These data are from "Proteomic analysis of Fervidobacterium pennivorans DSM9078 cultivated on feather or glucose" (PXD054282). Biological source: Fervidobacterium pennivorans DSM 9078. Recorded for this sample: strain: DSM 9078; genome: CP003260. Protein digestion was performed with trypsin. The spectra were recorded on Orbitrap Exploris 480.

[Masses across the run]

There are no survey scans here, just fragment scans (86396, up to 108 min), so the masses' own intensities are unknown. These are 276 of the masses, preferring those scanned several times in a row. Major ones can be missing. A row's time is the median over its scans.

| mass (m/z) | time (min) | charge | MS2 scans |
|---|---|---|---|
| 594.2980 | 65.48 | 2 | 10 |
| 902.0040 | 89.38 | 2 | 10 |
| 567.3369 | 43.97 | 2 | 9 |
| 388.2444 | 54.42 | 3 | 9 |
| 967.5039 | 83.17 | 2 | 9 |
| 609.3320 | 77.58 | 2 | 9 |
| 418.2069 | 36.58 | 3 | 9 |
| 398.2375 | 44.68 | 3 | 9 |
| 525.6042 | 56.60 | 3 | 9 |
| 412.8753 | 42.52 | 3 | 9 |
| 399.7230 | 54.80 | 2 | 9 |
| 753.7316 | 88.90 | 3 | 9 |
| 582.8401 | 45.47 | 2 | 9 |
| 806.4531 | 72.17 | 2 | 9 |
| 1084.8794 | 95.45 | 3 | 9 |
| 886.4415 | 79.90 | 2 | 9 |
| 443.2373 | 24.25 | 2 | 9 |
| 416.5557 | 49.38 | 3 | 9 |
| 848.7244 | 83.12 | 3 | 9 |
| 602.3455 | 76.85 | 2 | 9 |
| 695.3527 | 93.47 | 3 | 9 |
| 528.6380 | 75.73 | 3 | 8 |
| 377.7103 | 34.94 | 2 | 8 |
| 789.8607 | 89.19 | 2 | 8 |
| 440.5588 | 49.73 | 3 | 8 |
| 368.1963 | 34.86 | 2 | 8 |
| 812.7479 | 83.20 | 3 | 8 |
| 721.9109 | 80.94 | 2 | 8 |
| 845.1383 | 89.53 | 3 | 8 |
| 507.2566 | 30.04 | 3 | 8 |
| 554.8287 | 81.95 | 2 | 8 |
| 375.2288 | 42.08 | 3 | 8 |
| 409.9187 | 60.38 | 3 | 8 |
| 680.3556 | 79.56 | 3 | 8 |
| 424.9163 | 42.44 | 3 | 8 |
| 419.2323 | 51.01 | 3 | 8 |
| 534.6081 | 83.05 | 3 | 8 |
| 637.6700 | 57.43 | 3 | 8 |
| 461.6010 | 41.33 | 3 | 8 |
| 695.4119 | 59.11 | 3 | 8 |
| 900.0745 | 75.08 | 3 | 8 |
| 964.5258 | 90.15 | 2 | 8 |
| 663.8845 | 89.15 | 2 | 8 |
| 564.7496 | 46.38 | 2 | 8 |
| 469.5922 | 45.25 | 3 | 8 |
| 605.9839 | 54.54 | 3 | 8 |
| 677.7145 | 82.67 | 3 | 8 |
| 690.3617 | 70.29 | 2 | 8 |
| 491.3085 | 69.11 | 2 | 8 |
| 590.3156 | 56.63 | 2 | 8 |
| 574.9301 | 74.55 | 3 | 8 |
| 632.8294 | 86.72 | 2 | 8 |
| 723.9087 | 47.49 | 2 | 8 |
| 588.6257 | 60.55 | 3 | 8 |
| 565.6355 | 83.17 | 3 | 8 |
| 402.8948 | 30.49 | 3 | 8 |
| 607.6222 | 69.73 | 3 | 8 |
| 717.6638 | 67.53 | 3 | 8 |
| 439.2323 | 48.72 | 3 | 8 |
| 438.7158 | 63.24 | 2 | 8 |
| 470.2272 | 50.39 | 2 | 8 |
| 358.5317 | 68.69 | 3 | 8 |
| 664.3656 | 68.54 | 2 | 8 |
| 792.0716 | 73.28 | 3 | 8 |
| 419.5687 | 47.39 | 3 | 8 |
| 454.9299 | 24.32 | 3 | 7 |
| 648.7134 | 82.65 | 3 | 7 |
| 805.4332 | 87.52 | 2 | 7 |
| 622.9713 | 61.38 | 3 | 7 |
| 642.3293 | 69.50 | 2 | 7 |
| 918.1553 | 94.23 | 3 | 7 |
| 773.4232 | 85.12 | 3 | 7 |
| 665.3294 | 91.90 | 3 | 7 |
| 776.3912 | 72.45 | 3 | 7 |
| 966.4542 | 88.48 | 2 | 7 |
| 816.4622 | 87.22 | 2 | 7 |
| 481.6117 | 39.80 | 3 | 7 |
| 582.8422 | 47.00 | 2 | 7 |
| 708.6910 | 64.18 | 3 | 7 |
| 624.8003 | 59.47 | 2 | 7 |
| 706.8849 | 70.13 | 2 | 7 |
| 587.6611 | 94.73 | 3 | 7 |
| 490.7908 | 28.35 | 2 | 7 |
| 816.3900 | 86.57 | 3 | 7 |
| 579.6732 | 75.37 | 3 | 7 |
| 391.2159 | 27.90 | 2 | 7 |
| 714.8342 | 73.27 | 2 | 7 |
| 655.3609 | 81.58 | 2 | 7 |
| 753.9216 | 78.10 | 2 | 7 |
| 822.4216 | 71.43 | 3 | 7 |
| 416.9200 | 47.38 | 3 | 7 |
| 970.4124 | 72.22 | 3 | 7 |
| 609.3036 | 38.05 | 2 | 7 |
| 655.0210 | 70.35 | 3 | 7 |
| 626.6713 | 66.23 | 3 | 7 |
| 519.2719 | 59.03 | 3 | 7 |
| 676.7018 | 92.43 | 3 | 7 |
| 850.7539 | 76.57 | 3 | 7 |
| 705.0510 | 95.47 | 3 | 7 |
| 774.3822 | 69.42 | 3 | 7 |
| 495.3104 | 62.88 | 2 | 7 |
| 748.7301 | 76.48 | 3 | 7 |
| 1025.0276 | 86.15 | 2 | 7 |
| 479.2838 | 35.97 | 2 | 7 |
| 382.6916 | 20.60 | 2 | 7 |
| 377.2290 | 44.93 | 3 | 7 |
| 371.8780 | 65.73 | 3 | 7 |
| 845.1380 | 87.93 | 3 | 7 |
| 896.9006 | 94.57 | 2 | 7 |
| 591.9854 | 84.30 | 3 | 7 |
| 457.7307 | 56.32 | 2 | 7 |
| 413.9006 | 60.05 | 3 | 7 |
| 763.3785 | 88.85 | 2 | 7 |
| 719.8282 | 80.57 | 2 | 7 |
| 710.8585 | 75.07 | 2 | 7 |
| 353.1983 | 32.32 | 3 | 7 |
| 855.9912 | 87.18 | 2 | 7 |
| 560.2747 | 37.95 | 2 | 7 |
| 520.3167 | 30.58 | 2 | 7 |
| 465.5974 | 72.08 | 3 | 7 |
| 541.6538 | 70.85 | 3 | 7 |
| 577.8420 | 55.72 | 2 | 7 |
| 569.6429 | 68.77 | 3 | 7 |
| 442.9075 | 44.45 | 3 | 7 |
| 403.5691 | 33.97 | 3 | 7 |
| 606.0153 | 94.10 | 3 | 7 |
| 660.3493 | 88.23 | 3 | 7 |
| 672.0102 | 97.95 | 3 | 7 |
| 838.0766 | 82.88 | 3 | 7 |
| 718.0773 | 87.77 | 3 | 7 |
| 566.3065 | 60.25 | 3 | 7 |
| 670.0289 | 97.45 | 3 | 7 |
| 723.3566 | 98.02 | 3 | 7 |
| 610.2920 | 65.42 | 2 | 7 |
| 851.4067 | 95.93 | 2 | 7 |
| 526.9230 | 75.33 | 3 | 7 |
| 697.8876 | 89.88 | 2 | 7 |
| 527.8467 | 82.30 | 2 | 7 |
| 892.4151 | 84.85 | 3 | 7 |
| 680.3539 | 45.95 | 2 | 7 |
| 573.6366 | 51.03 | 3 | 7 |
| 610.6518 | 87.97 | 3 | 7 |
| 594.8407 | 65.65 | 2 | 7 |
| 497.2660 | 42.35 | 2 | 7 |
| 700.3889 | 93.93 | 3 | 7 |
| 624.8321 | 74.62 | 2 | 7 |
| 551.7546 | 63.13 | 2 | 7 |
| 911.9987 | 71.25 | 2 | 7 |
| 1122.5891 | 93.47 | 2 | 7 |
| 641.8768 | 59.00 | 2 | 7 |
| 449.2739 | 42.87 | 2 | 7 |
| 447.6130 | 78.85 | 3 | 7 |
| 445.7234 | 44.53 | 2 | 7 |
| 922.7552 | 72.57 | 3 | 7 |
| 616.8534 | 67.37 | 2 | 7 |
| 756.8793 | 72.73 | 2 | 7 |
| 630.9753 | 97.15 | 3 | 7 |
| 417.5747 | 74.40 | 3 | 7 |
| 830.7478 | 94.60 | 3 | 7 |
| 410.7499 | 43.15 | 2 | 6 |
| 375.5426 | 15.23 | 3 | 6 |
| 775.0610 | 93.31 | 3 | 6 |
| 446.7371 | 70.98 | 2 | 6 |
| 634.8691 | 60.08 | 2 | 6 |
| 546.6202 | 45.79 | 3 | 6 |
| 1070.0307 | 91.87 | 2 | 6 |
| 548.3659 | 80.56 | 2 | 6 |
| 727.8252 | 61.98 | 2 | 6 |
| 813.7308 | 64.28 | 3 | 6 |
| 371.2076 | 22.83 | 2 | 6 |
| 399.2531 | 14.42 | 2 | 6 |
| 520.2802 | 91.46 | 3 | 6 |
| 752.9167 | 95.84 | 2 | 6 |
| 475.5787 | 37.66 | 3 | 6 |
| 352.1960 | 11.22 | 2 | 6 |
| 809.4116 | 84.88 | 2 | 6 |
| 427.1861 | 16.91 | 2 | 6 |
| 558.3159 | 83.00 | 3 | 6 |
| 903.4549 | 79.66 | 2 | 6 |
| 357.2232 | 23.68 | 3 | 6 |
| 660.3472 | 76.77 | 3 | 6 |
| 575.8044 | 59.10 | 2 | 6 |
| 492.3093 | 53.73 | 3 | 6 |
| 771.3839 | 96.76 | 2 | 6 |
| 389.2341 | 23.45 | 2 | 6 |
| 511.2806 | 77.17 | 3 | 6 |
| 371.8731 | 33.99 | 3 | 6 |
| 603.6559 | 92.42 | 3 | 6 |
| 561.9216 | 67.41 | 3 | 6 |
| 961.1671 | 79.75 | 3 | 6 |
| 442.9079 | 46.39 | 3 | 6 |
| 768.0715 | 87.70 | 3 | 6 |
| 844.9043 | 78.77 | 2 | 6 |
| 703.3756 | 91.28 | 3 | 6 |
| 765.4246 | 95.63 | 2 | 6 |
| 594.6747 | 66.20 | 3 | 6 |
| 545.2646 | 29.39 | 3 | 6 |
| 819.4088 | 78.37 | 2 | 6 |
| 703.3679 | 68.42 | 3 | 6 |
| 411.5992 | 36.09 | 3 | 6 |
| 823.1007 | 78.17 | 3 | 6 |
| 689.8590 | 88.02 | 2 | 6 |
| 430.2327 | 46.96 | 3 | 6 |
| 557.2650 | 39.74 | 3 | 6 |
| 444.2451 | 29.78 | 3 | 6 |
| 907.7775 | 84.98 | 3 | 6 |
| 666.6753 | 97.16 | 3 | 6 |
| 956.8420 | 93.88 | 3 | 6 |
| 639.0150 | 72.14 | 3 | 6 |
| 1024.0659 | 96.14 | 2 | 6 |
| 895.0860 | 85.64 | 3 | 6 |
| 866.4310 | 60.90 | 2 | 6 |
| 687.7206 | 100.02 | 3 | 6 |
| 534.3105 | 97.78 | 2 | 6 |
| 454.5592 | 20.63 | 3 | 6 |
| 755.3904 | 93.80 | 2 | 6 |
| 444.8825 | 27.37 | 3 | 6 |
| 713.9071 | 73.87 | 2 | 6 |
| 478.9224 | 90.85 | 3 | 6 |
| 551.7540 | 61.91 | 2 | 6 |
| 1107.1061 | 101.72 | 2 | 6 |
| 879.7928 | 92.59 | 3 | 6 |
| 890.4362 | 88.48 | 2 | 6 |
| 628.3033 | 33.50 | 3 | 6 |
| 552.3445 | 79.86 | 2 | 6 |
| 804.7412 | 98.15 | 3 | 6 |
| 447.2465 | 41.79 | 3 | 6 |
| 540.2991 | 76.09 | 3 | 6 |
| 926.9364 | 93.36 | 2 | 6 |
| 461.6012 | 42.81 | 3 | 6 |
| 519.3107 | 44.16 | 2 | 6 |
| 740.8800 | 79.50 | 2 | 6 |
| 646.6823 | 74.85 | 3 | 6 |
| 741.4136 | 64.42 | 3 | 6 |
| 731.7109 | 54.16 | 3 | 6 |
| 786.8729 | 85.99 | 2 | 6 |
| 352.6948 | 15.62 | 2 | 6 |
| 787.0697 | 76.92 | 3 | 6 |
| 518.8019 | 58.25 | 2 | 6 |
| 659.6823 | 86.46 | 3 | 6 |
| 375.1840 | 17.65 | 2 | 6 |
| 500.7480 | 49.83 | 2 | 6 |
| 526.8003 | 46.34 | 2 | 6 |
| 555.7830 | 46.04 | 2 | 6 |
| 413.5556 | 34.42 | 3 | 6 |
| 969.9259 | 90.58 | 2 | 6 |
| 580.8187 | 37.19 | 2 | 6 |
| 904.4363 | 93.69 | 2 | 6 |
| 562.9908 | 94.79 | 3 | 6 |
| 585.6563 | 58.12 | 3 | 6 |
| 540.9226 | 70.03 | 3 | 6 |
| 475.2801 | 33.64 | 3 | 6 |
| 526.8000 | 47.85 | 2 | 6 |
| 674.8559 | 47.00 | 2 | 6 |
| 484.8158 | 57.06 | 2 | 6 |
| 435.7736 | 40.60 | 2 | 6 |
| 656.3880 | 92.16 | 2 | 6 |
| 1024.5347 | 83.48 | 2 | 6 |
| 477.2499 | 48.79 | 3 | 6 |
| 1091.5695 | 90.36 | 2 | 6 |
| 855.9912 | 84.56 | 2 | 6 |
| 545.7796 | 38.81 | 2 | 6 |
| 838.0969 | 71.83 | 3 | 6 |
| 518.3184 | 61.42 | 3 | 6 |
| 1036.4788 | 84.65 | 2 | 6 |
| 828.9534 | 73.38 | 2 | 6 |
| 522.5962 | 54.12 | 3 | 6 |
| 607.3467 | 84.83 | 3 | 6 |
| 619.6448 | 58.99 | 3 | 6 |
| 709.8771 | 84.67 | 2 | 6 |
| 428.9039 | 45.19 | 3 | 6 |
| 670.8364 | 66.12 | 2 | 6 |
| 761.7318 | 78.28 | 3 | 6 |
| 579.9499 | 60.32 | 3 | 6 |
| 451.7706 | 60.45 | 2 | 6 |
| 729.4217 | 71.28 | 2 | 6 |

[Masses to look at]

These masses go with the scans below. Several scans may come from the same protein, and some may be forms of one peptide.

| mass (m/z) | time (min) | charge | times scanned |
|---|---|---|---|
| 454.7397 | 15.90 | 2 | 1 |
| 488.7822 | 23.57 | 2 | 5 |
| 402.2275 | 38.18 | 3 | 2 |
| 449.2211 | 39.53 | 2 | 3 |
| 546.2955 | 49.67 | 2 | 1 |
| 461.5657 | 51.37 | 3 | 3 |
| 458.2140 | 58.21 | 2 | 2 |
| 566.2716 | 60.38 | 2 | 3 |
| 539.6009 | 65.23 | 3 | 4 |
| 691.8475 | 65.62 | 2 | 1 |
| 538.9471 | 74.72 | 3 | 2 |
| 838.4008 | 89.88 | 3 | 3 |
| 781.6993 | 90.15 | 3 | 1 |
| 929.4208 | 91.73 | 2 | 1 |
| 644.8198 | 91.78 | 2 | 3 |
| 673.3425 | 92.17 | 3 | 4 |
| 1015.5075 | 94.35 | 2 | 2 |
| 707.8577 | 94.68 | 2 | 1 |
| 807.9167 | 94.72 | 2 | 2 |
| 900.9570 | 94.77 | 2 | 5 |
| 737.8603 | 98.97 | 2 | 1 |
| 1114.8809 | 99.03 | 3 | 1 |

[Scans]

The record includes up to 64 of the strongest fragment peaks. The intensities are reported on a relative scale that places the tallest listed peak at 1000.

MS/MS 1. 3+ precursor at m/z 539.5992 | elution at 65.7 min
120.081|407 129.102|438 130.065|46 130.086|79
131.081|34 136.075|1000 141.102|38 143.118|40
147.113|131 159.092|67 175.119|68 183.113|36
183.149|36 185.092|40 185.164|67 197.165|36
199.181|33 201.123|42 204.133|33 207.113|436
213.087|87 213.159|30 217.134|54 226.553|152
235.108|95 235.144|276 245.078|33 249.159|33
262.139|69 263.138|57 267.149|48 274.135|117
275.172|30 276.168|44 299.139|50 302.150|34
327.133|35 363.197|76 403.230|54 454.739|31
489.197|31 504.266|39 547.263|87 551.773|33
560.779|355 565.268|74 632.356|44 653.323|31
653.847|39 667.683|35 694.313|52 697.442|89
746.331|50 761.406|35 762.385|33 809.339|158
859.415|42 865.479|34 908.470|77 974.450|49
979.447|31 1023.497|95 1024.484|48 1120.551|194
Interpretation: AYYVPDFEKEIDK
Probability: 0.99
Assignments:
* 136.075 = imm Y
* 129.102 = y1-18
* 207.113 = a2
* 120.081 = imm F
* 560.779 = y9^2
* 235.144 = int. YV-28
* 1120.551 = y9
* 147.113 = y1
* 1023.497 = y8
* 235.108 = b2
* 213.087 = int. PD
* 130.086 = y1-17
* 908.470 = y7
* 262.139 = y2
* 263.138 = int. YV
* 299.139 = int. YY-28
* 746.331 = int. PDFEKE
* 632.356 = y5
* 185.092 = int. PD-28
* 504.266 = y4
* 761.406 = y6
* 327.133 = int. YY
* 551.773 = y9-18^2
* 454.739 = y7^2
* 489.197 = int. PDFE

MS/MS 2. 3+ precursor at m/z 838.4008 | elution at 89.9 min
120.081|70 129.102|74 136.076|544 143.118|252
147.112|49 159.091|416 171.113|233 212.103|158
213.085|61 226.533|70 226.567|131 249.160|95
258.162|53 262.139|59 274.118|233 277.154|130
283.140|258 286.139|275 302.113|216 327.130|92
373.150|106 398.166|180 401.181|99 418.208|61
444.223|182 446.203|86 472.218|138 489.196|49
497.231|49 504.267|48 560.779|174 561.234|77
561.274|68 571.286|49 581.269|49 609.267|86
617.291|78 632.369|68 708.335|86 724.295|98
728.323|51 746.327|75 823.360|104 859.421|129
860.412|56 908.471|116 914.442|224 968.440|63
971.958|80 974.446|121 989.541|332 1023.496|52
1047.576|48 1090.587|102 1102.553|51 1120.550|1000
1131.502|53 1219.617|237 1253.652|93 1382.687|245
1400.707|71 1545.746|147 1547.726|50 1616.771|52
Against scan 1, this peptide measures about 896.40 Da heavier. Recurring here: scan 1's y1, y2, y4, y7, y8, y9 and y9^2. Moved by the same mass: that scan's b2 to 1131.502 (b10 here).
Interpretation: VADWVDPNAYYVPDFEKEIDK
Probability: 0.99
Assignments:
* 1120.550 = y9
* 136.076 = imm Y
* 159.091 = imm W
* 286.139 = b3
* 283.140 = int. PNA
* 143.118 = a2
* 1382.687 = y11
* 1219.617 = y10
* 274.118 = int. DW-28
* 171.113 = b2
* 914.442 = y15^2
* 302.113 = int. DW
* 444.223 = a4
* 398.166 = int. DPNA
* 560.779 = y9^2
* 212.103 = int. PN
* 1545.746 = y12
* 472.218 = b4
* 908.471 = y7
* 373.150 = int. ADW
* 401.181 = int. DWV
* 327.130 = int. YY
* 446.203 = int. PNAY
* 708.335 = int. PNAYYV
* 609.267 = int. PNAYY
* 971.958 = y16^2
* 617.291 = int. PDFEK
* 129.102 = y1-18
* 120.081 = imm F
* 968.440 = b9
* 213.085 = int. DP
* 262.139 = y2
* 1131.502 = b10
* 1023.496 = y8
* 1616.771 = y13
* 147.112 = y1
* 571.286 = b5
* 489.196 = int. PDFE
* 504.267 = y4

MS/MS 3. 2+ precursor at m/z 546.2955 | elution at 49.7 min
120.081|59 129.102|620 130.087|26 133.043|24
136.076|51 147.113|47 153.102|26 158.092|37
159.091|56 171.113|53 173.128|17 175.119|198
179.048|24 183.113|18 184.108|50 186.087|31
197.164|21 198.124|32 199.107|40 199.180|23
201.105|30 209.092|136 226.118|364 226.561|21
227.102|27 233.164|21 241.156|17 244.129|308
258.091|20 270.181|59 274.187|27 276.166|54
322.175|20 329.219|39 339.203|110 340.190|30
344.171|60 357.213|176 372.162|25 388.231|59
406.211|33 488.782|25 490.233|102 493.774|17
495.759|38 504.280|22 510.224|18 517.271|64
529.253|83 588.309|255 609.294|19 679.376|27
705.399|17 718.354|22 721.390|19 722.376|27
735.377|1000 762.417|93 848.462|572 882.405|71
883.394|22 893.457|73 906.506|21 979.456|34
Interpretation: DKIFAENVR
Probability: 0.99
Assignments:
* 735.377 = y6
* 848.462 = y7
* 226.118 = b2-18
* 244.129 = b2
* 588.309 = y5
* 175.119 = y1
* 357.213 = b3
* 339.203 = b3-18
* 517.271 = y4
* 344.171 = b6-17^2
* 388.231 = y3
* 120.081 = imm F
* 329.219 = a3
* 158.092 = y1-17
* 340.190 = b3-17
* 227.102 = b2-17
* 274.187 = y2
* 488.782 = y8^2
* 504.280 = b4
* 718.354 = y6-17

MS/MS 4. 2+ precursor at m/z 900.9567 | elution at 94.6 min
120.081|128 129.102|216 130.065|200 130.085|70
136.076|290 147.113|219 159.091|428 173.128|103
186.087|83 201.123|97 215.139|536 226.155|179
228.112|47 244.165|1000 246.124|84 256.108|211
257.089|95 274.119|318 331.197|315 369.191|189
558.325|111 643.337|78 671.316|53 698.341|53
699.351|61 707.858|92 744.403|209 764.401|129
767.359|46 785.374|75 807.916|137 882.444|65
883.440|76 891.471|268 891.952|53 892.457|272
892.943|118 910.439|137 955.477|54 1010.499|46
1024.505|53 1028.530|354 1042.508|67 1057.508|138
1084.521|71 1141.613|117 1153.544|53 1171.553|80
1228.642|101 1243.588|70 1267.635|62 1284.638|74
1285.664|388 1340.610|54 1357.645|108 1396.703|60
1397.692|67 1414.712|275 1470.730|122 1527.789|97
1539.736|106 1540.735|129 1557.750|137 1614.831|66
Interpretation: WSIEGSLHFWNLSPK
Probability: 0.99
Assignments:
* 244.165 = y2
* 159.091 = imm W
* 1285.664 = y11
* 1028.530 = y8
* 274.119 = b2
* 331.197 = y3
* 1414.712 = y12
* 891.471 = y7
* 147.113 = y1
* 129.102 = y1-18
* 256.108 = b2-18
* 744.403 = y6
* 369.191 = b3-18
* 226.155 = y2-18
* 1057.508 = b9
* 807.916 = y14^2
* 910.439 = b8
* 1557.750 = b13
* 1540.735 = b13-18 M+1
* 764.401 = y13^2
* 120.081 = imm F
* 1141.613 = y9
* 558.325 = y5
* 1539.736 = b13-18
* 173.128 = int. SI-28
* 1228.642 = y10
* 201.123 = int. SI
* 1527.789 = y13
* 707.858 = y12^2
* 246.124 = a2
* 643.337 = y11^2
* 130.085 = y1-17
* 1243.588 = b10
* 1397.692 = y12-17
* 1614.831 = y14
* 882.444 = a8
* 699.351 = y12-17^2
* 1396.703 = y12-18
* 1340.610 = b11-17
* 891.952 = precursor-18^2

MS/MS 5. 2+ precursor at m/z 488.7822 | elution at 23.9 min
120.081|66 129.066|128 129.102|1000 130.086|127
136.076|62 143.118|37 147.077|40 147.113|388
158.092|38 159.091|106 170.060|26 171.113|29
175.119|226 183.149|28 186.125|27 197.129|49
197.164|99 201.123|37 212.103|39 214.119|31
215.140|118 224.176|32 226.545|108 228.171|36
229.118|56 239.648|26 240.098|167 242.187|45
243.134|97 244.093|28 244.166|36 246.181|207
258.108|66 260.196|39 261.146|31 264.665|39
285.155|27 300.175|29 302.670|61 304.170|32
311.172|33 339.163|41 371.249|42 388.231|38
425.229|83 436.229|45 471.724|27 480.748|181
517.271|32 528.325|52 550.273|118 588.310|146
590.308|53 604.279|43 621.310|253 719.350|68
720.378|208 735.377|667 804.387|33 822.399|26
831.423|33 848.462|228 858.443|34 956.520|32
Against scan 3, the neutral mass is about 115.03 Da lighter. Recurring here: scan 3's y1, y3, y4, y5, y6 and y7. Shifted by that mass: that scan's b3 to 242.187 (b2 here).
Interpretation: KIFAENVR
Probability: 0.98
Assignments:
* 735.377 = y6
* 848.462 = y7
* 175.119 = y1
* 588.310 = y5
* 120.081 = imm F
* 242.187 = b2
* 388.231 = y3
* 158.092 = y1-17
* 517.271 = y4
* 224.176 = b2-18

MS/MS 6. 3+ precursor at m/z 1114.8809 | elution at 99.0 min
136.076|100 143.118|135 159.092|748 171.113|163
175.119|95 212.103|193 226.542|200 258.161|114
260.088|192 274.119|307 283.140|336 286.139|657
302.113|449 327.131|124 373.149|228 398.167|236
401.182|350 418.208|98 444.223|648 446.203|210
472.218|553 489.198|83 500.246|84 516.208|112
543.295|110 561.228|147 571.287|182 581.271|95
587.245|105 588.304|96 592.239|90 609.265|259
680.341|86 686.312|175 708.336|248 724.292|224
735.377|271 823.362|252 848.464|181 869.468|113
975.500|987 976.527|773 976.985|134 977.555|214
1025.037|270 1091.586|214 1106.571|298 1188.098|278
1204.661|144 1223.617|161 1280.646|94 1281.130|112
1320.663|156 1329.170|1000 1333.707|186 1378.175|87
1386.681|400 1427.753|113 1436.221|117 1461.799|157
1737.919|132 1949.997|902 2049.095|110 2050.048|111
Compared with scan 2, this peptide measures about 829.44 Da heavier. The peaks in common include scan 2's b2, b3, b4 and b5. Moved by the same mass, divided by the ion's charge: that scan's y2 to 1091.586 (y9 here), y4 to 1333.707 (y11 here), y7 to 1737.919 (y14 here), y9 to 1949.997 (y16 here), y9^2 to 975.500 (y16^2 here).
Interpretation: VADWVDPNAYYVPDFEKEIDKIFAENVR
Probability: 0.99
Assignments:
* 1329.170 = y22^2
* 975.500 = y16^2
* 1949.997 = y16
* 159.092 = imm W
* 286.139 = b3
* 444.223 = a4
* 472.218 = b4
* 302.113 = int. DW
* 1386.681 = y23^2
* 401.182 = int. DWV
* 283.140 = int. PNA
* 274.119 = int. DW-28
* 1106.571 = y18^2
* 1188.098 = y19^2
* 735.377 = y6
* 1025.037 = y17^2
* 609.265 = int. PNAYY
* 708.336 = int. PNAYYV
* 398.167 = int. DPNA
* 373.149 = int. ADW
* 1091.586 = y9
* 446.203 = int. PNAY
* 212.103 = int. PN
* 1333.707 = y11
* 571.287 = b5
* 848.464 = y7
* 686.312 = b6
* 171.113 = b2
* 1223.617 = y20^2
* 1461.799 = y12
* 1320.663 = y22-17^2
* 1204.661 = y10
* 143.118 = a2
* 1737.919 = y14
* 327.131 = int. YY
* 1436.221 = y24^2
* 869.468 = y14^2
* 516.208 = int. DWVD
* 543.295 = a5
* 136.076 = imm Y
* 588.304 = y5
* 175.119 = y1
* 1280.646 = y21^2
* 1378.175 = b23^2
* 500.246 = y4-17
* 489.198 = int. PDFE

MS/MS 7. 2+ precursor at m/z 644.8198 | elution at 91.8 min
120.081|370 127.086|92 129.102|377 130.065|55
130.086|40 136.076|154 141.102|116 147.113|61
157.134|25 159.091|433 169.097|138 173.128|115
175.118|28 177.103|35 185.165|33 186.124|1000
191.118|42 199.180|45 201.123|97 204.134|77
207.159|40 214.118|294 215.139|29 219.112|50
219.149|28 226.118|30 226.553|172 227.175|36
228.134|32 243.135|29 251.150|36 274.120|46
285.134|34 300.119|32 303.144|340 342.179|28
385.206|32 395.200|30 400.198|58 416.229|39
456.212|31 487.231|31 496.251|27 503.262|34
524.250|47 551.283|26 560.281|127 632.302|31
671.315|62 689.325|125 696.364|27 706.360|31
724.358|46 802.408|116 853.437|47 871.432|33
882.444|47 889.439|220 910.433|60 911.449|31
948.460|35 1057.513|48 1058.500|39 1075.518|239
Interpretation: NVWSIEGSLHF
Probability: 0.99
Assignments:
* 186.124 = a2
* 159.091 = imm W
* 120.081 = imm F
* 303.144 = y2
* 214.118 = b2
* 1075.518 = y9
* 889.439 = y8
* 560.281 = y5
* 689.325 = y6
* 802.408 = y7
* 173.128 = int. SI-28
* 201.123 = int. SI
* 671.315 = y6-18
* 400.198 = b3
* 1057.513 = y9-18
* 274.120 = int. WS
* 416.229 = y3
* 251.150 = int. LH
* 285.134 = y2-18
* 503.262 = y4
* 871.432 = y8-18
* 487.231 = b4
* 395.200 = int. GSLH
* 243.135 = int. IE
* 215.139 = int. IE-28

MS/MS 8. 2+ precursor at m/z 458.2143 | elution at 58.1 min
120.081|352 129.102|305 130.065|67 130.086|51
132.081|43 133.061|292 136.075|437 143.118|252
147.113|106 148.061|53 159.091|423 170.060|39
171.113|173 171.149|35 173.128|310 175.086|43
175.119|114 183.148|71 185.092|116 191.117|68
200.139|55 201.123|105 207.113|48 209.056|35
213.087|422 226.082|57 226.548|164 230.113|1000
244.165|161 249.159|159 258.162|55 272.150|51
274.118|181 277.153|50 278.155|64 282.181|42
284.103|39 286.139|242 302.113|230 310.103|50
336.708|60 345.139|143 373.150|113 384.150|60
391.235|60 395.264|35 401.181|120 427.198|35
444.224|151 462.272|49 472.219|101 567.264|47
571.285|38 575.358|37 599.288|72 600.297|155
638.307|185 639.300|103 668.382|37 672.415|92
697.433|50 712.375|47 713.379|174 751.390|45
Against scan 2, the neutral mass is about 1597.77 Da lighter. Recurring here: scan 2's b2, b3, b4 and b5.
Interpretation: VADWVDPN
Probability: 0.99
Assignments:
* 230.113 = y2
* 159.091 = imm W
* 213.087 = y2-17
* 133.061 = y1
* 143.118 = a2
* 286.139 = b3
* 171.113 = b2
* 444.224 = a4
* 345.139 = y3
* 401.181 = int. DWV
* 373.150 = int. ADW
* 472.219 = b4
* 571.285 = b5

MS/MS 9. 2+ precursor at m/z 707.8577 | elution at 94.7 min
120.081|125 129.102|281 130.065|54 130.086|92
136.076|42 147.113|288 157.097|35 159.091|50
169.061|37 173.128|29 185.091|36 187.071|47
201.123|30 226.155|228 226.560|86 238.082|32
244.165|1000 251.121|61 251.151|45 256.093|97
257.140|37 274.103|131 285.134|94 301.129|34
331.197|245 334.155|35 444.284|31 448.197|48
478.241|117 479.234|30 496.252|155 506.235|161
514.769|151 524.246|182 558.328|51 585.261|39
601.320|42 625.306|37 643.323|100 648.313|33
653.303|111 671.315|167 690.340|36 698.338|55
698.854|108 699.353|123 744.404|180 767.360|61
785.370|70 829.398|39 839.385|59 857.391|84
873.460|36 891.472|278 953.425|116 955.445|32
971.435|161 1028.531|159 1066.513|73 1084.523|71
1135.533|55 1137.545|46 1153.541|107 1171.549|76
Relative to scan 4, this peptide measures about 386.20 Da lighter. The peaks in common include scan 4's y1, y2, y3, y5, y6, y7 and y8. Moved by the same mass, divided by the ion's charge: that scan's b8 to 524.246 (b5 here), b9 to 671.315 (b6 here), b10 to 857.391 (b7 here), b13 to 1171.549 (b10 here), y12^2 to 514.769 (y8^2 here).
Interpretation: EGSLHFWNLSPK
Probability: 0.99
Assignments:
* 244.165 = y2
* 147.113 = y1
* 129.102 = y1-18
* 891.472 = y7
* 331.197 = y3
* 226.155 = y2-18
* 524.246 = b5
* 744.404 = y6
* 671.315 = b6
* 506.235 = b5-18
* 971.435 = b8
* 1028.531 = y8
* 496.252 = a5
* 514.769 = y8^2
* 274.103 = b3
* 120.081 = imm F
* 699.353 = precursor-17^2
* 953.425 = b8-18
* 653.303 = b6-18
* 698.854 = precursor-18^2
* 1153.541 = b10-18
* 643.323 = a6
* 256.093 = b3-18
* 285.134 = int. HF
* 130.086 = y1-17
* 857.391 = b7
* 1171.549 = b10
* 1066.513 = b9-18
* 1084.523 = b9
* 839.385 = b7-18
* 558.328 = y5
* 159.091 = imm W
* 448.197 = int. FWN
* 187.071 = b2
* 251.151 = int. LH
* 585.261 = int. HFWN
* 829.398 = a7
* 169.061 = b2-18
* 257.140 = int. HF-28
* 185.091 = int. SP
* 873.460 = y7-18
* 157.097 = int. SP-28
* 334.155 = int. FW
* 301.129 = int. WN
* 444.284 = y4
* 201.123 = int. SL
* 173.128 = int. SL-28

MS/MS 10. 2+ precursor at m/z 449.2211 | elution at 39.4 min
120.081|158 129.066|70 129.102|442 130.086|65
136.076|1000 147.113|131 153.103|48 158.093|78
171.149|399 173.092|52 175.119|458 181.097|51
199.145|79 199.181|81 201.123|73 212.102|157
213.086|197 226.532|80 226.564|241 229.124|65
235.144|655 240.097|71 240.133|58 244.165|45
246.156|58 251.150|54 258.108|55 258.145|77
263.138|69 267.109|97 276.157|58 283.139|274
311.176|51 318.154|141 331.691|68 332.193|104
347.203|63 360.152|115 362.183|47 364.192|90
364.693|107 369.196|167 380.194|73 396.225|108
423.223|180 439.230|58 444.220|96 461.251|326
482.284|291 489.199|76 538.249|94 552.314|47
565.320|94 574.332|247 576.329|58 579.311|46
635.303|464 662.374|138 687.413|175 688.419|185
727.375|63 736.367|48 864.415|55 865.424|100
Interpretation: YVPDFEK
Probability: 0.98
Assignments:
* 136.076 = imm Y
* 235.144 = a2
* 635.303 = y5
* 129.102 = y1-18
* 423.223 = y3
* 120.081 = imm F
* 318.154 = y5^2
* 147.113 = y1
* 360.152 = int. PDF
* 332.193 = a3
* 538.249 = y4
* 258.145 = y2-18
* 489.199 = int. PDFE
* 263.138 = b2
* 130.086 = y1-17
* 276.157 = y2

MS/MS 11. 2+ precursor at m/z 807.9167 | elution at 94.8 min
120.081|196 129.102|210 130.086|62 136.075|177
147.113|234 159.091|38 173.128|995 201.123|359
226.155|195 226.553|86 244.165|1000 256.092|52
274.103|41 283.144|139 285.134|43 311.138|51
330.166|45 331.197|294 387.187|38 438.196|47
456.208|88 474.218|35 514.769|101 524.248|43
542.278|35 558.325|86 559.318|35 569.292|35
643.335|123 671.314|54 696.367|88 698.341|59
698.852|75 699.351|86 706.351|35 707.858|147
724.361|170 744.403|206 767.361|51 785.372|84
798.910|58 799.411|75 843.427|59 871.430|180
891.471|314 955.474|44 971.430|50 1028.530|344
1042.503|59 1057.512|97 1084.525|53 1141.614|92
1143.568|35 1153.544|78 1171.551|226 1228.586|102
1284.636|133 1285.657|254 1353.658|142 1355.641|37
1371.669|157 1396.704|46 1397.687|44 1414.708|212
Compared with scan 4, this peptide measures about 186.08 Da lighter. The peaks in common include scan 4's y6, y7, y8, y9, y11, y11^2, y12 and y12^2. Shifted by that mass: that scan's b8 to 724.361 (b7 here), b9 to 871.430 (b8 here), b10 to 1057.512 (b9 here), b13 to 1371.669 (b12 here).
Interpretation: SIEGSLHFWNLSPK
Probability: 0.99
Assignments:
* 244.165 = y2
* 173.128 = a2
* 201.123 = b2
* 1028.530 = y8
* 891.471 = y7
* 331.197 = y3
* 1285.657 = y11
* 147.113 = y1
* 1171.551 = b10
* 1414.708 = y12
* 129.102 = y1-18
* 744.403 = y6
* 120.081 = imm F
* 226.155 = y2-18
* 871.430 = b8
* 724.361 = b7
* 1371.669 = b12
* 707.858 = y12^2
* 1353.658 = b12-18
* 1284.636 = b11
* 643.335 = y11^2
* 514.769 = y8^2
* 1057.512 = b9
* 1141.614 = y9
* 696.367 = a7
* 456.208 = b5-18
* 699.351 = y12-17^2
* 558.325 = y5
* 1153.544 = b10-18
* 799.411 = precursor-18^2 M+1
* 698.852 = y12-18^2
* 130.086 = y1-17
* 798.910 = precursor-18^2
* 256.092 = int. EGS-18
* 1396.704 = y12-18
* 330.166 = b3
* 1397.687 = y12-17
* 285.134 = int. HF
* 274.103 = int. EGS
* 387.187 = b4
* 159.091 = imm W
* 474.218 = b5
* 569.292 = b6-18
* 706.351 = b7-18

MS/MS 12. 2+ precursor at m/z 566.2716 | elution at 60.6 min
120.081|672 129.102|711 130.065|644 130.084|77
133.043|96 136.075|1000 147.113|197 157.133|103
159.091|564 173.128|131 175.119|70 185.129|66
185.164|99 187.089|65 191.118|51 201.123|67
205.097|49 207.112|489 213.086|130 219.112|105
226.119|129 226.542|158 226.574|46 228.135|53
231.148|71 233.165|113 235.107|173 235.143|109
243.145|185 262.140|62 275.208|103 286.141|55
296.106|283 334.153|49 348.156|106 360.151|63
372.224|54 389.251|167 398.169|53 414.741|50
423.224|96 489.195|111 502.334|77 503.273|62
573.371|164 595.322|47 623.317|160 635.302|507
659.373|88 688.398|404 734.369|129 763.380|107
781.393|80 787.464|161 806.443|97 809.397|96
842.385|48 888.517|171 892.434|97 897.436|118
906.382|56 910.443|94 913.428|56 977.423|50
Compared with scan 10, the neutral mass is about 234.10 Da heavier. Shared peaks include that scan's y1, y3 and y5.
Interpretation: AYYVPDFEK
Probability: 0.98
Assignments:
* 136.075 = imm Y
* 129.102 = y1-18
* 120.081 = imm F
* 635.302 = y5
* 207.112 = a2
* 147.113 = y1
* 235.107 = b2
* 734.369 = y6
* 897.436 = y7
* 489.195 = int. PDFE
* 423.224 = y3
* 130.084 = y1-17
* 398.169 = b3

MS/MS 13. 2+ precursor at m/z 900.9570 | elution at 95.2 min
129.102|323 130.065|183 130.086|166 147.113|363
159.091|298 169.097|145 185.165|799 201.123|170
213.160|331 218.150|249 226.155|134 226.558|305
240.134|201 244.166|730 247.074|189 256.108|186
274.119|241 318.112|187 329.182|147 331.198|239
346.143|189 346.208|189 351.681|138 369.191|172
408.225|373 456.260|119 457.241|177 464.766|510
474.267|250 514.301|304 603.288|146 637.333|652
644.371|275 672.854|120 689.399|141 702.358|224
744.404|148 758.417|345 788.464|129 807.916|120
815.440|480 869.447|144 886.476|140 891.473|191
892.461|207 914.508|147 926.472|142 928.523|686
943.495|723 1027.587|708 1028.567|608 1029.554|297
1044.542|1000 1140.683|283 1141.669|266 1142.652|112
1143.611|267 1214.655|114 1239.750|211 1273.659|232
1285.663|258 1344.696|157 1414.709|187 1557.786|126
Same precursor as scan 4. Recurring here: that scan's y1, y2, y3, y6, y7, y11, y12 and y14^2.
Interpretation: WSIEGSLHFWNLSPK
Probability: 0.99
Assignments:
* 244.166 = y2
* 147.113 = y1
* 129.102 = y1-18
* 159.091 = imm W
* 1285.663 = y11
* 274.119 = b2
* 331.198 = y3
* 891.473 = y7
* 1414.709 = y12
* 256.108 = b2-18
* 369.191 = b3-18
* 130.086 = y1-17
* 744.404 = y6
* 226.155 = y2-18
* 807.916 = y14^2

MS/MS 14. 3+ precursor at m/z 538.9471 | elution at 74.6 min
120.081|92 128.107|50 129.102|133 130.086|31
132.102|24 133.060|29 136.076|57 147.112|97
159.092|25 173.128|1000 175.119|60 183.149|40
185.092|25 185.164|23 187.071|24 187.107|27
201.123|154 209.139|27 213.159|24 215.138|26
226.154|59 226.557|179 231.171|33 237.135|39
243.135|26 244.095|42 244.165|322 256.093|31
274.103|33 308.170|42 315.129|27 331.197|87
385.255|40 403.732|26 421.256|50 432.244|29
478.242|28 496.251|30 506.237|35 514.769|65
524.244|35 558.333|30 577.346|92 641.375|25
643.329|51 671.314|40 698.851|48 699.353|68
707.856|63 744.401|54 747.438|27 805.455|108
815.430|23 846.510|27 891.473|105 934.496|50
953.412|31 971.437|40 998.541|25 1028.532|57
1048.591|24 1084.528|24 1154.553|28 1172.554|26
Same neutral mass as scan 11, in a different charge state, but 20 min earlier. Recurring here: that scan's y2, y3, y6, y7, y8, y8^2, y11^2 and y12^2.
Interpretation: SIEGSLHFWNLSPK
Probability: 0.99
Assignments:
* 173.128 = a2
* 244.165 = y2
* 201.123 = b2
* 129.102 = y1-18
* 891.473 = y7
* 147.112 = y1
* 120.081 = imm F
* 331.197 = y3
* 699.353 = y12-17^2
* 514.769 = y8^2
* 707.856 = y12^2
* 226.154 = y2-18
* 1028.532 = y8
* 744.401 = y6
* 643.329 = y11^2
* 698.851 = y12-18^2
* 274.103 = int. EGS
* 130.086 = y1-17
* 256.093 = int. EGS-18
* 215.138 = int. IE-28
* 243.135 = int. IE
* 185.092 = int. SP
* 159.092 = imm W
* 187.071 = int. EG

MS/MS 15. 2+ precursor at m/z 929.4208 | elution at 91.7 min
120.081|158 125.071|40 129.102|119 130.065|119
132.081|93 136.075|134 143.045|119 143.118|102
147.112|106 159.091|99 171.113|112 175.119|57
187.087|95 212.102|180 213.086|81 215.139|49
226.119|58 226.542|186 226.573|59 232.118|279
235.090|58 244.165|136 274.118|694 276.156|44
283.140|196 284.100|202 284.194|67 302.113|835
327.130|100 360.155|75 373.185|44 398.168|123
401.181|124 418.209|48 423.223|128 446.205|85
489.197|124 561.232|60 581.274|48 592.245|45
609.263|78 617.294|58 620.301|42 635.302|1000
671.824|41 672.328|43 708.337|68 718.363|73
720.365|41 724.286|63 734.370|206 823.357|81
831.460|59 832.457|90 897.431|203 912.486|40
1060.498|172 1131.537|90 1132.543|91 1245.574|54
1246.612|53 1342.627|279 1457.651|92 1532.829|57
Against scan 12, the neutral mass is about 726.30 Da heavier. The peaks in common include that scan's y1, y3, y5, y6 and y7.
Interpretation: DWVDPNAYYVPDFEK
Probability: 0.99
Assignments:
* 635.302 = y5
* 302.113 = b2
* 274.118 = a2
* 1342.627 = y11
* 734.370 = y6
* 897.431 = y7
* 284.100 = b2-18
* 283.140 = int. PNA
* 212.102 = int. PN
* 1060.498 = y8
* 120.081 = imm F
* 136.075 = imm Y
* 423.223 = y3
* 401.181 = b3
* 489.197 = int. PDFE
* 398.168 = int. AYY
* 129.102 = y1-18
* 147.112 = y1
* 327.130 = int. DPN
* 159.091 = imm W
* 1457.651 = y12
* 1132.543 = y9 M+1
* 1131.537 = y9
* 446.205 = int. PNAY
* 213.086 = int. DP
* 609.263 = int. PNAYY
* 360.155 = int. PDF
* 708.337 = int. PNAYYV
* 617.294 = y5-18
* 1245.574 = y10
* 276.156 = y2
* 373.185 = a3
* 672.328 = y11^2 M+1
* 671.824 = y11^2

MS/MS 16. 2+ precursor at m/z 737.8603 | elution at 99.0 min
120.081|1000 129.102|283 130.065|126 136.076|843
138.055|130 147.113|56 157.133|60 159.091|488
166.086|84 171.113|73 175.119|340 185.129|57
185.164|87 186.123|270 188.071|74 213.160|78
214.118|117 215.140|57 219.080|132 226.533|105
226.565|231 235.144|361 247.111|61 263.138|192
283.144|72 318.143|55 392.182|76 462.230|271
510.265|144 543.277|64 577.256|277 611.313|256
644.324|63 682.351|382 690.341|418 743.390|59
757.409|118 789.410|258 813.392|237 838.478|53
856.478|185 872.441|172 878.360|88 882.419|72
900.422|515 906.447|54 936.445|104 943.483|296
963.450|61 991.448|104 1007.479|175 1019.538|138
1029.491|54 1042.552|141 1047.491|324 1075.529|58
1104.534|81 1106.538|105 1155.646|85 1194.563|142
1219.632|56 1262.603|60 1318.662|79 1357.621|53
Interpretation: NVWSIEGSLHFW
Probability: 0.30
Lower-ranked matches: none of these (confidence 0.70)
Assignments:
* 120.081 = imm F
* 159.091 = imm W
* 186.123 = a2
* 214.118 = b2
* 1106.538 = b10-17
* 1075.529 = y9

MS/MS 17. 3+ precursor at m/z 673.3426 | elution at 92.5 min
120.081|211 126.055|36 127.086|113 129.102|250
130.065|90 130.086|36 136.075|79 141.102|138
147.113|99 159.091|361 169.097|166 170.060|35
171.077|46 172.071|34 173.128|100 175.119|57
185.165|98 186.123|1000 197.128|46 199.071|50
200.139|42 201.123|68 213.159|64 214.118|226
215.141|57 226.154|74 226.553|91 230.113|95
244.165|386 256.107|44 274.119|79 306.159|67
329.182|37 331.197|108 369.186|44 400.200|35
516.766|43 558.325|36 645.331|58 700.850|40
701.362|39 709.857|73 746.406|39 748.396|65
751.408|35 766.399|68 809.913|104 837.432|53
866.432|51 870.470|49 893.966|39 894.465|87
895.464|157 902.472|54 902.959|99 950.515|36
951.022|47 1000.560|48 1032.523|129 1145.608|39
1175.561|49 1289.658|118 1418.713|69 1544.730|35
Against scan 13, this peptide measures about 217.11 Da heavier. Recurring here: scan 13's y1, y2 and y3.
Interpretation: NVWSIEGSLHFW[+3.9949]NLSPK
Probability: 0.90
Assignments:
* 186.123 = a2
* 244.165 = y2
* 159.091 = imm W
* 129.102 = y1-18
* 214.118 = b2
* 120.081 = imm F
* 895.464 = y7
* 1032.523 = y8
* 1289.658 = y11
* 331.197 = y3
* 809.913 = y14^2
* 173.128 = int. SI-28
* 902.959 = y15^2
* 147.113 = y1
* 274.119 = int. WS
* 226.154 = y2-18
* 709.857 = y12^2
* 1418.713 = y12
* 766.399 = y13^2
* 201.123 = int. SI
* 748.396 = y6
* 645.331 = y11^2
* 256.107 = int. WS-18
* 516.766 = y8^2
* 700.850 = y12-18^2
* 1145.608 = y9
* 558.325 = y5
* 130.086 = y1-17
* 400.200 = b3

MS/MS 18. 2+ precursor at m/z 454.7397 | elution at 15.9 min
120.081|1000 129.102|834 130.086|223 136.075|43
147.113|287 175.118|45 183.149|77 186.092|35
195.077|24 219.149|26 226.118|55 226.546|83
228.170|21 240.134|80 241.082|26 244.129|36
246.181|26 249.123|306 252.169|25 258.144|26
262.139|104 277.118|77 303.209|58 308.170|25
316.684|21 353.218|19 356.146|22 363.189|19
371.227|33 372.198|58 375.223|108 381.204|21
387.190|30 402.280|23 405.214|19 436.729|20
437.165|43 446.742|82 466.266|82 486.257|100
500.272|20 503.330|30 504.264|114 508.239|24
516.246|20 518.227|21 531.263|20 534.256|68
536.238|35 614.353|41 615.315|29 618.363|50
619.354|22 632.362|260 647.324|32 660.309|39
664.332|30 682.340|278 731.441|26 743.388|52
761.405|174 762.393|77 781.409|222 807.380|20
Compared with scan 1, the neutral mass is about 708.31 Da lighter. Recurring here: that scan's y1, y2, y4, y5 and y6.
Interpretation: FEKEIDK
Probability: 0.99
Assignments:
* 120.081 = imm F
* 129.102 = y1-18
* 249.123 = a2
* 147.113 = y1
* 632.362 = y5
* 130.086 = y1-17
* 761.405 = y6
* 504.264 = y4
* 375.223 = y3
* 262.139 = y2
* 486.257 = y4-18
* 240.134 = int. EK-18
* 277.118 = b2
* 534.256 = b4
* 372.198 = y6-18^2
* 743.388 = y6-18
* 614.353 = y5-18
* 244.129 = y2-18
* 371.227 = int. KEI
* 387.190 = int. EKE
* 258.144 = int. EK
* 308.170 = y5-17^2
* 381.204 = y6^2
* 316.684 = y5^2
* 516.246 = b4-18
* 500.272 = int. EKEI
* 405.214 = b3
* 353.218 = int. KEI-18

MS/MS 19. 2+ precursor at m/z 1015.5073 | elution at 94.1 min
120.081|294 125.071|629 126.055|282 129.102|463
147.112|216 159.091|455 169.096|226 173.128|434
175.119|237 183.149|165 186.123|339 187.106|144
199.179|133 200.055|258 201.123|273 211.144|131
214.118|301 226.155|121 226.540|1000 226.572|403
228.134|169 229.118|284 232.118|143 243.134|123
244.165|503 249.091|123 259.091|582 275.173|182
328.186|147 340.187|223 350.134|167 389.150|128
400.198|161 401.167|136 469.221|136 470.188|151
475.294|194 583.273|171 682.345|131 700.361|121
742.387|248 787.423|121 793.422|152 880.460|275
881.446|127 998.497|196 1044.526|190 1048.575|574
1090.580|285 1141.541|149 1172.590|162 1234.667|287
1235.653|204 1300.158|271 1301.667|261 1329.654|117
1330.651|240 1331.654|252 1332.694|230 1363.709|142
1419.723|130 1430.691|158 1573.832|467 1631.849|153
Interpretation: NVWSIEGSLHFW[+15.9949]NLSPK
Probability: 0.35
Lower-ranked matches: none of these (confidence 0.65)
Assignments:
* 244.165 = y2
* 129.102 = y1-18
* 159.091 = imm W
* 186.123 = a2
* 214.118 = b2
* 120.081 = imm F
* 1301.667 = y11
* 742.387 = y6-18
* 147.112 = y1
* 1044.526 = y8
* 400.198 = b3
* 1430.691 = y12
* 469.221 = b4-18
* 226.155 = y2-18

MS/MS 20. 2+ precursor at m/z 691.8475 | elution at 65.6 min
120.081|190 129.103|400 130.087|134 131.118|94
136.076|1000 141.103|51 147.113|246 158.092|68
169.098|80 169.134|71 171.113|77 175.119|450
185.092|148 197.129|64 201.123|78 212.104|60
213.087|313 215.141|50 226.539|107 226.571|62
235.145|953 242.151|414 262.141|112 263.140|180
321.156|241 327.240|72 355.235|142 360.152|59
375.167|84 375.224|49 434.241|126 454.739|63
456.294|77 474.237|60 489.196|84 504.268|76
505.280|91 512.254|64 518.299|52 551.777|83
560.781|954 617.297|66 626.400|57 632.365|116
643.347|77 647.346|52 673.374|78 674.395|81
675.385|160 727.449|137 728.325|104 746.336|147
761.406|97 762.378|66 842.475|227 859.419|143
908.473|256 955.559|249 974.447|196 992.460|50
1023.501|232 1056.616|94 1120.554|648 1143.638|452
Compared with scan 1, the neutral mass is about 234.10 Da lighter. Recurring here: scan 1's y4, y5, y6, y7, y7^2, y8, y9 and y9^2.
Interpretation: YVPDFEKEIDK
Probability: 0.99
Assignments:
* 136.076 = imm Y
* 560.781 = y9^2
* 235.145 = a2
* 1120.554 = y9
* 129.103 = y1-18
* 213.087 = int. PD
* 908.473 = y7
* 147.113 = y1
* 1023.501 = y8
* 120.081 = imm F
* 263.140 = b2
* 185.092 = int. PD-28
* 746.336 = int. PDFEKE
* 130.087 = y1-17
* 632.365 = y5
* 262.141 = y2
* 761.406 = y6
* 489.196 = int. PDFE
* 551.777 = y9-18^2
* 504.268 = y4
* 169.134 = int. VP-28
* 617.297 = int. PDFEK
* 197.129 = int. VP
* 512.254 = y8^2
* 454.739 = y7^2
* 375.224 = y3

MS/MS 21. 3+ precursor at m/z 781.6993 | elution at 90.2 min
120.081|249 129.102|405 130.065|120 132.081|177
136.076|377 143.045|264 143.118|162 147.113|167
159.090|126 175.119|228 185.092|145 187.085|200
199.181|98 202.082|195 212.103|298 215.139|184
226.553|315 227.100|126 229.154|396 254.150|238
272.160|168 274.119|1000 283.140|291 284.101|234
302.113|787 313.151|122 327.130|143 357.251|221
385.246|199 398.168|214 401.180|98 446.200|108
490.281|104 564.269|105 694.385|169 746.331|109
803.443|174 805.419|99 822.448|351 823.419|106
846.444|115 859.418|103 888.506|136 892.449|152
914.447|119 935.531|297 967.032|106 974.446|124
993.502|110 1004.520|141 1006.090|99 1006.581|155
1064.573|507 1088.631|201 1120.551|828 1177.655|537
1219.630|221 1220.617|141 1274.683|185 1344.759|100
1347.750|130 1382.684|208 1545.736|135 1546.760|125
Relative to scan 2, the neutral mass is about 170.10 Da lighter. Shared peaks include that scan's y1, y9, y10, y11, y12 and y15^2. Moved by the same mass: that scan's b4 to 302.113 (b2 here), b5 to 401.180 (b3 here).
Interpretation: DWVDPNAYYVPDFEKEIDK
Probability: 0.90
Assignments:
* 274.119 = a2
* 1120.551 = y9
* 302.113 = b2
* 129.102 = y1-18
* 136.076 = imm Y
* 283.140 = int. PNA
* 120.081 = imm F
* 284.101 = b2-18
* 1219.630 = y10
* 398.168 = int. AYY
* 1382.684 = y11
* 147.113 = y1
* 327.130 = int. DPN
* 1545.736 = y12
* 159.090 = imm W
* 914.447 = y15^2
* 746.331 = int. PDFEKE
* 446.200 = int. PNAY
* 401.180 = b3

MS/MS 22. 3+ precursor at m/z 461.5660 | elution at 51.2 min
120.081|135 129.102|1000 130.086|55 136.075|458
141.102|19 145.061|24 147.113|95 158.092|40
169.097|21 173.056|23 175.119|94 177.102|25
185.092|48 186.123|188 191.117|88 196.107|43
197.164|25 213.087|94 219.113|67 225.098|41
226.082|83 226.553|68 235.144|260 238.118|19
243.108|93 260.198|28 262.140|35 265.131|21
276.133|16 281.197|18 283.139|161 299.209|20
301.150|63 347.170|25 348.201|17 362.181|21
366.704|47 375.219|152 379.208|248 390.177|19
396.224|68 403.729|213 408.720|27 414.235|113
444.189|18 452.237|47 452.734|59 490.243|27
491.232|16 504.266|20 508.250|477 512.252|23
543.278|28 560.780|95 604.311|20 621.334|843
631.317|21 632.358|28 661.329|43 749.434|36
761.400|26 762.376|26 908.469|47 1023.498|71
The same neutral mass as scan 20, at another charge, but 14 min earlier. Recurring here: that scan's y3, y4, y5, y6, y7, y8, y8^2 and y9^2.
Interpretation: YVPDFEKEIDK
Probability: 0.99
Assignments:
* 129.102 = y1-18
* 136.075 = imm Y
* 235.144 = a2
* 375.219 = y3
* 120.081 = imm F
* 147.113 = y1
* 560.780 = y9^2
* 1023.498 = y8
* 130.086 = y1-17
* 908.469 = y7
* 262.140 = y2
* 632.358 = y5
* 761.400 = y6
* 512.252 = y8^2
* 504.266 = y4

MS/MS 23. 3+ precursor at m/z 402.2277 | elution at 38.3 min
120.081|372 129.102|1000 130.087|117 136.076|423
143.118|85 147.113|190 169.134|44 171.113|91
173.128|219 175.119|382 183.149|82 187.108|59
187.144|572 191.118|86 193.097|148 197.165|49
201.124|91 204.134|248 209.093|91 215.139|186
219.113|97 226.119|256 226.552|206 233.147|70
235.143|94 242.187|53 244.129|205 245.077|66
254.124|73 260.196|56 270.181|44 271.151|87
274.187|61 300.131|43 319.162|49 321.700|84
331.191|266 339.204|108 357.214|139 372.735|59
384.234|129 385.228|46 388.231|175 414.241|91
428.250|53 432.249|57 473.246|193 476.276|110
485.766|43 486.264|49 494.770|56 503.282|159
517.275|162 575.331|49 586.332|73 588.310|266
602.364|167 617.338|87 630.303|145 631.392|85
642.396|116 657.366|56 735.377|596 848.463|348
Against scan 3, the neutral mass is about 113.08 Da heavier. Recurring here: that scan's y1, y2, y3, y4, y5, y6 and y7. Moved by the same mass: that scan's b2 to 357.214 (b3 here).
Interpretation: IDKIFAENVR
Probability: 0.99
Assignments:
* 735.377 = y6
* 175.119 = y1
* 120.081 = imm F
* 848.463 = y7
* 588.310 = y5
* 388.231 = y3
* 517.275 = y4
* 357.214 = b3
* 339.204 = b3-18
* 201.124 = a2
* 274.187 = y2

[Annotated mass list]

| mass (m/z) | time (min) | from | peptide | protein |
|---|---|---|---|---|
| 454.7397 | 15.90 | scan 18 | FEKEIDK | ABC-type dipeptide transport system, periplasmic component (H9UEE5) |
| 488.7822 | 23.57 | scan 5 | KIFAENVR | ABC-type dipeptide transport system, periplasmic component (H9UEE5) |
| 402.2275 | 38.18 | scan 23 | IDKIFAENVR | ABC-type dipeptide transport system, periplasmic component (H9UEE5) |
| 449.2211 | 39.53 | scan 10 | YVPDFEK | ABC-type dipeptide transport system, periplasmic component (H9UEE5) |
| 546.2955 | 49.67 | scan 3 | DKIFAENVR | ABC-type dipeptide transport system, periplasmic component (H9UEE5) |
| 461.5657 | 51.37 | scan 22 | YVPDFEKEIDK | ABC-type dipeptide transport system, periplasmic component (H9UEE5) |
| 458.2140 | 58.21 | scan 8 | VADWVDPN | ABC-type dipeptide transport system, periplasmic component (H9UEE5) |
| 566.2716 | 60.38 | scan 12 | AYYVPDFEK | ABC-type dipeptide transport system, periplasmic component (H9UEE5) |
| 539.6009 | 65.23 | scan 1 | AYYVPDFEKEIDK | ABC-type dipeptide transport system, periplasmic component (H9UEE5) |
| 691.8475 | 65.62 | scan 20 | YVPDFEKEIDK | ABC-type dipeptide transport system, periplasmic component (H9UEE5) |
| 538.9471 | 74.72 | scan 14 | SIEGSLHFWNLSPK | ABC-type dipeptide transport system, periplasmic component (H9UEE5) |
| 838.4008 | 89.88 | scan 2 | VADWVDPNAYYVPDFEKEIDK | ABC-type dipeptide transport system, periplasmic component (H9UEE5) |
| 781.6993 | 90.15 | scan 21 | DWVDPNAYYVPDFEKEIDK | ABC-type dipeptide transport system, periplasmic component (H9UEE5) |
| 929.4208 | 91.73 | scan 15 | DWVDPNAYYVPDFEK | ABC-type dipeptide transport system, periplasmic component (H9UEE5) |
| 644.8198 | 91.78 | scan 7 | NVWSIEGSLHF | ABC-type dipeptide transport system, periplasmic component (H9UEE5) |
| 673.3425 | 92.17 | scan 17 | NVWSIEGSLHFW[+3.9949]NLSPK | ABC-type dipeptide transport system, periplasmic component (H9UEE5) |
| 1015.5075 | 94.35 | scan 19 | NVWSIEGSLHFW[+15.9949]NLSPK (only a guess) | ABC-type dipeptide transport system, periplasmic component (H9UEE5), if the peptide is right |
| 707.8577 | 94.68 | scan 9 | EGSLHFWNLSPK | ABC-type dipeptide transport system, periplasmic component (H9UEE5) |
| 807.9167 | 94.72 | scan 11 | SIEGSLHFWNLSPK | ABC-type dipeptide transport system, periplasmic component (H9UEE5) |
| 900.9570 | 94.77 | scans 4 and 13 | WSIEGSLHFWNLSPK | ABC-type dipeptide transport system, periplasmic component (H9UEE5) |
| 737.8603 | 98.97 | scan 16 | NVWSIEGSLHFW (only a guess) | ABC-type dipeptide transport system, periplasmic component (H9UEE5), if the peptide is right |
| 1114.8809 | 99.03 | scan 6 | VADWVDPNAYYVPDFEKEIDKIFAENVR | ABC-type dipeptide transport system, periplasmic component (H9UEE5) |

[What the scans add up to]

- Scans 1, 2, 3, 4, 5, 6, 7, 8, 9, 10, 11, 12, 13, 14, 15, 17, 18, 20, 21, 22 and 23: 18 peptides of ABC-type dipeptide transport system, periplasmic component (Ferpe_1837, H9UEE5). These scans cover residues 471-515 of its 577 residues. Scans 16 and 19 may belong here too.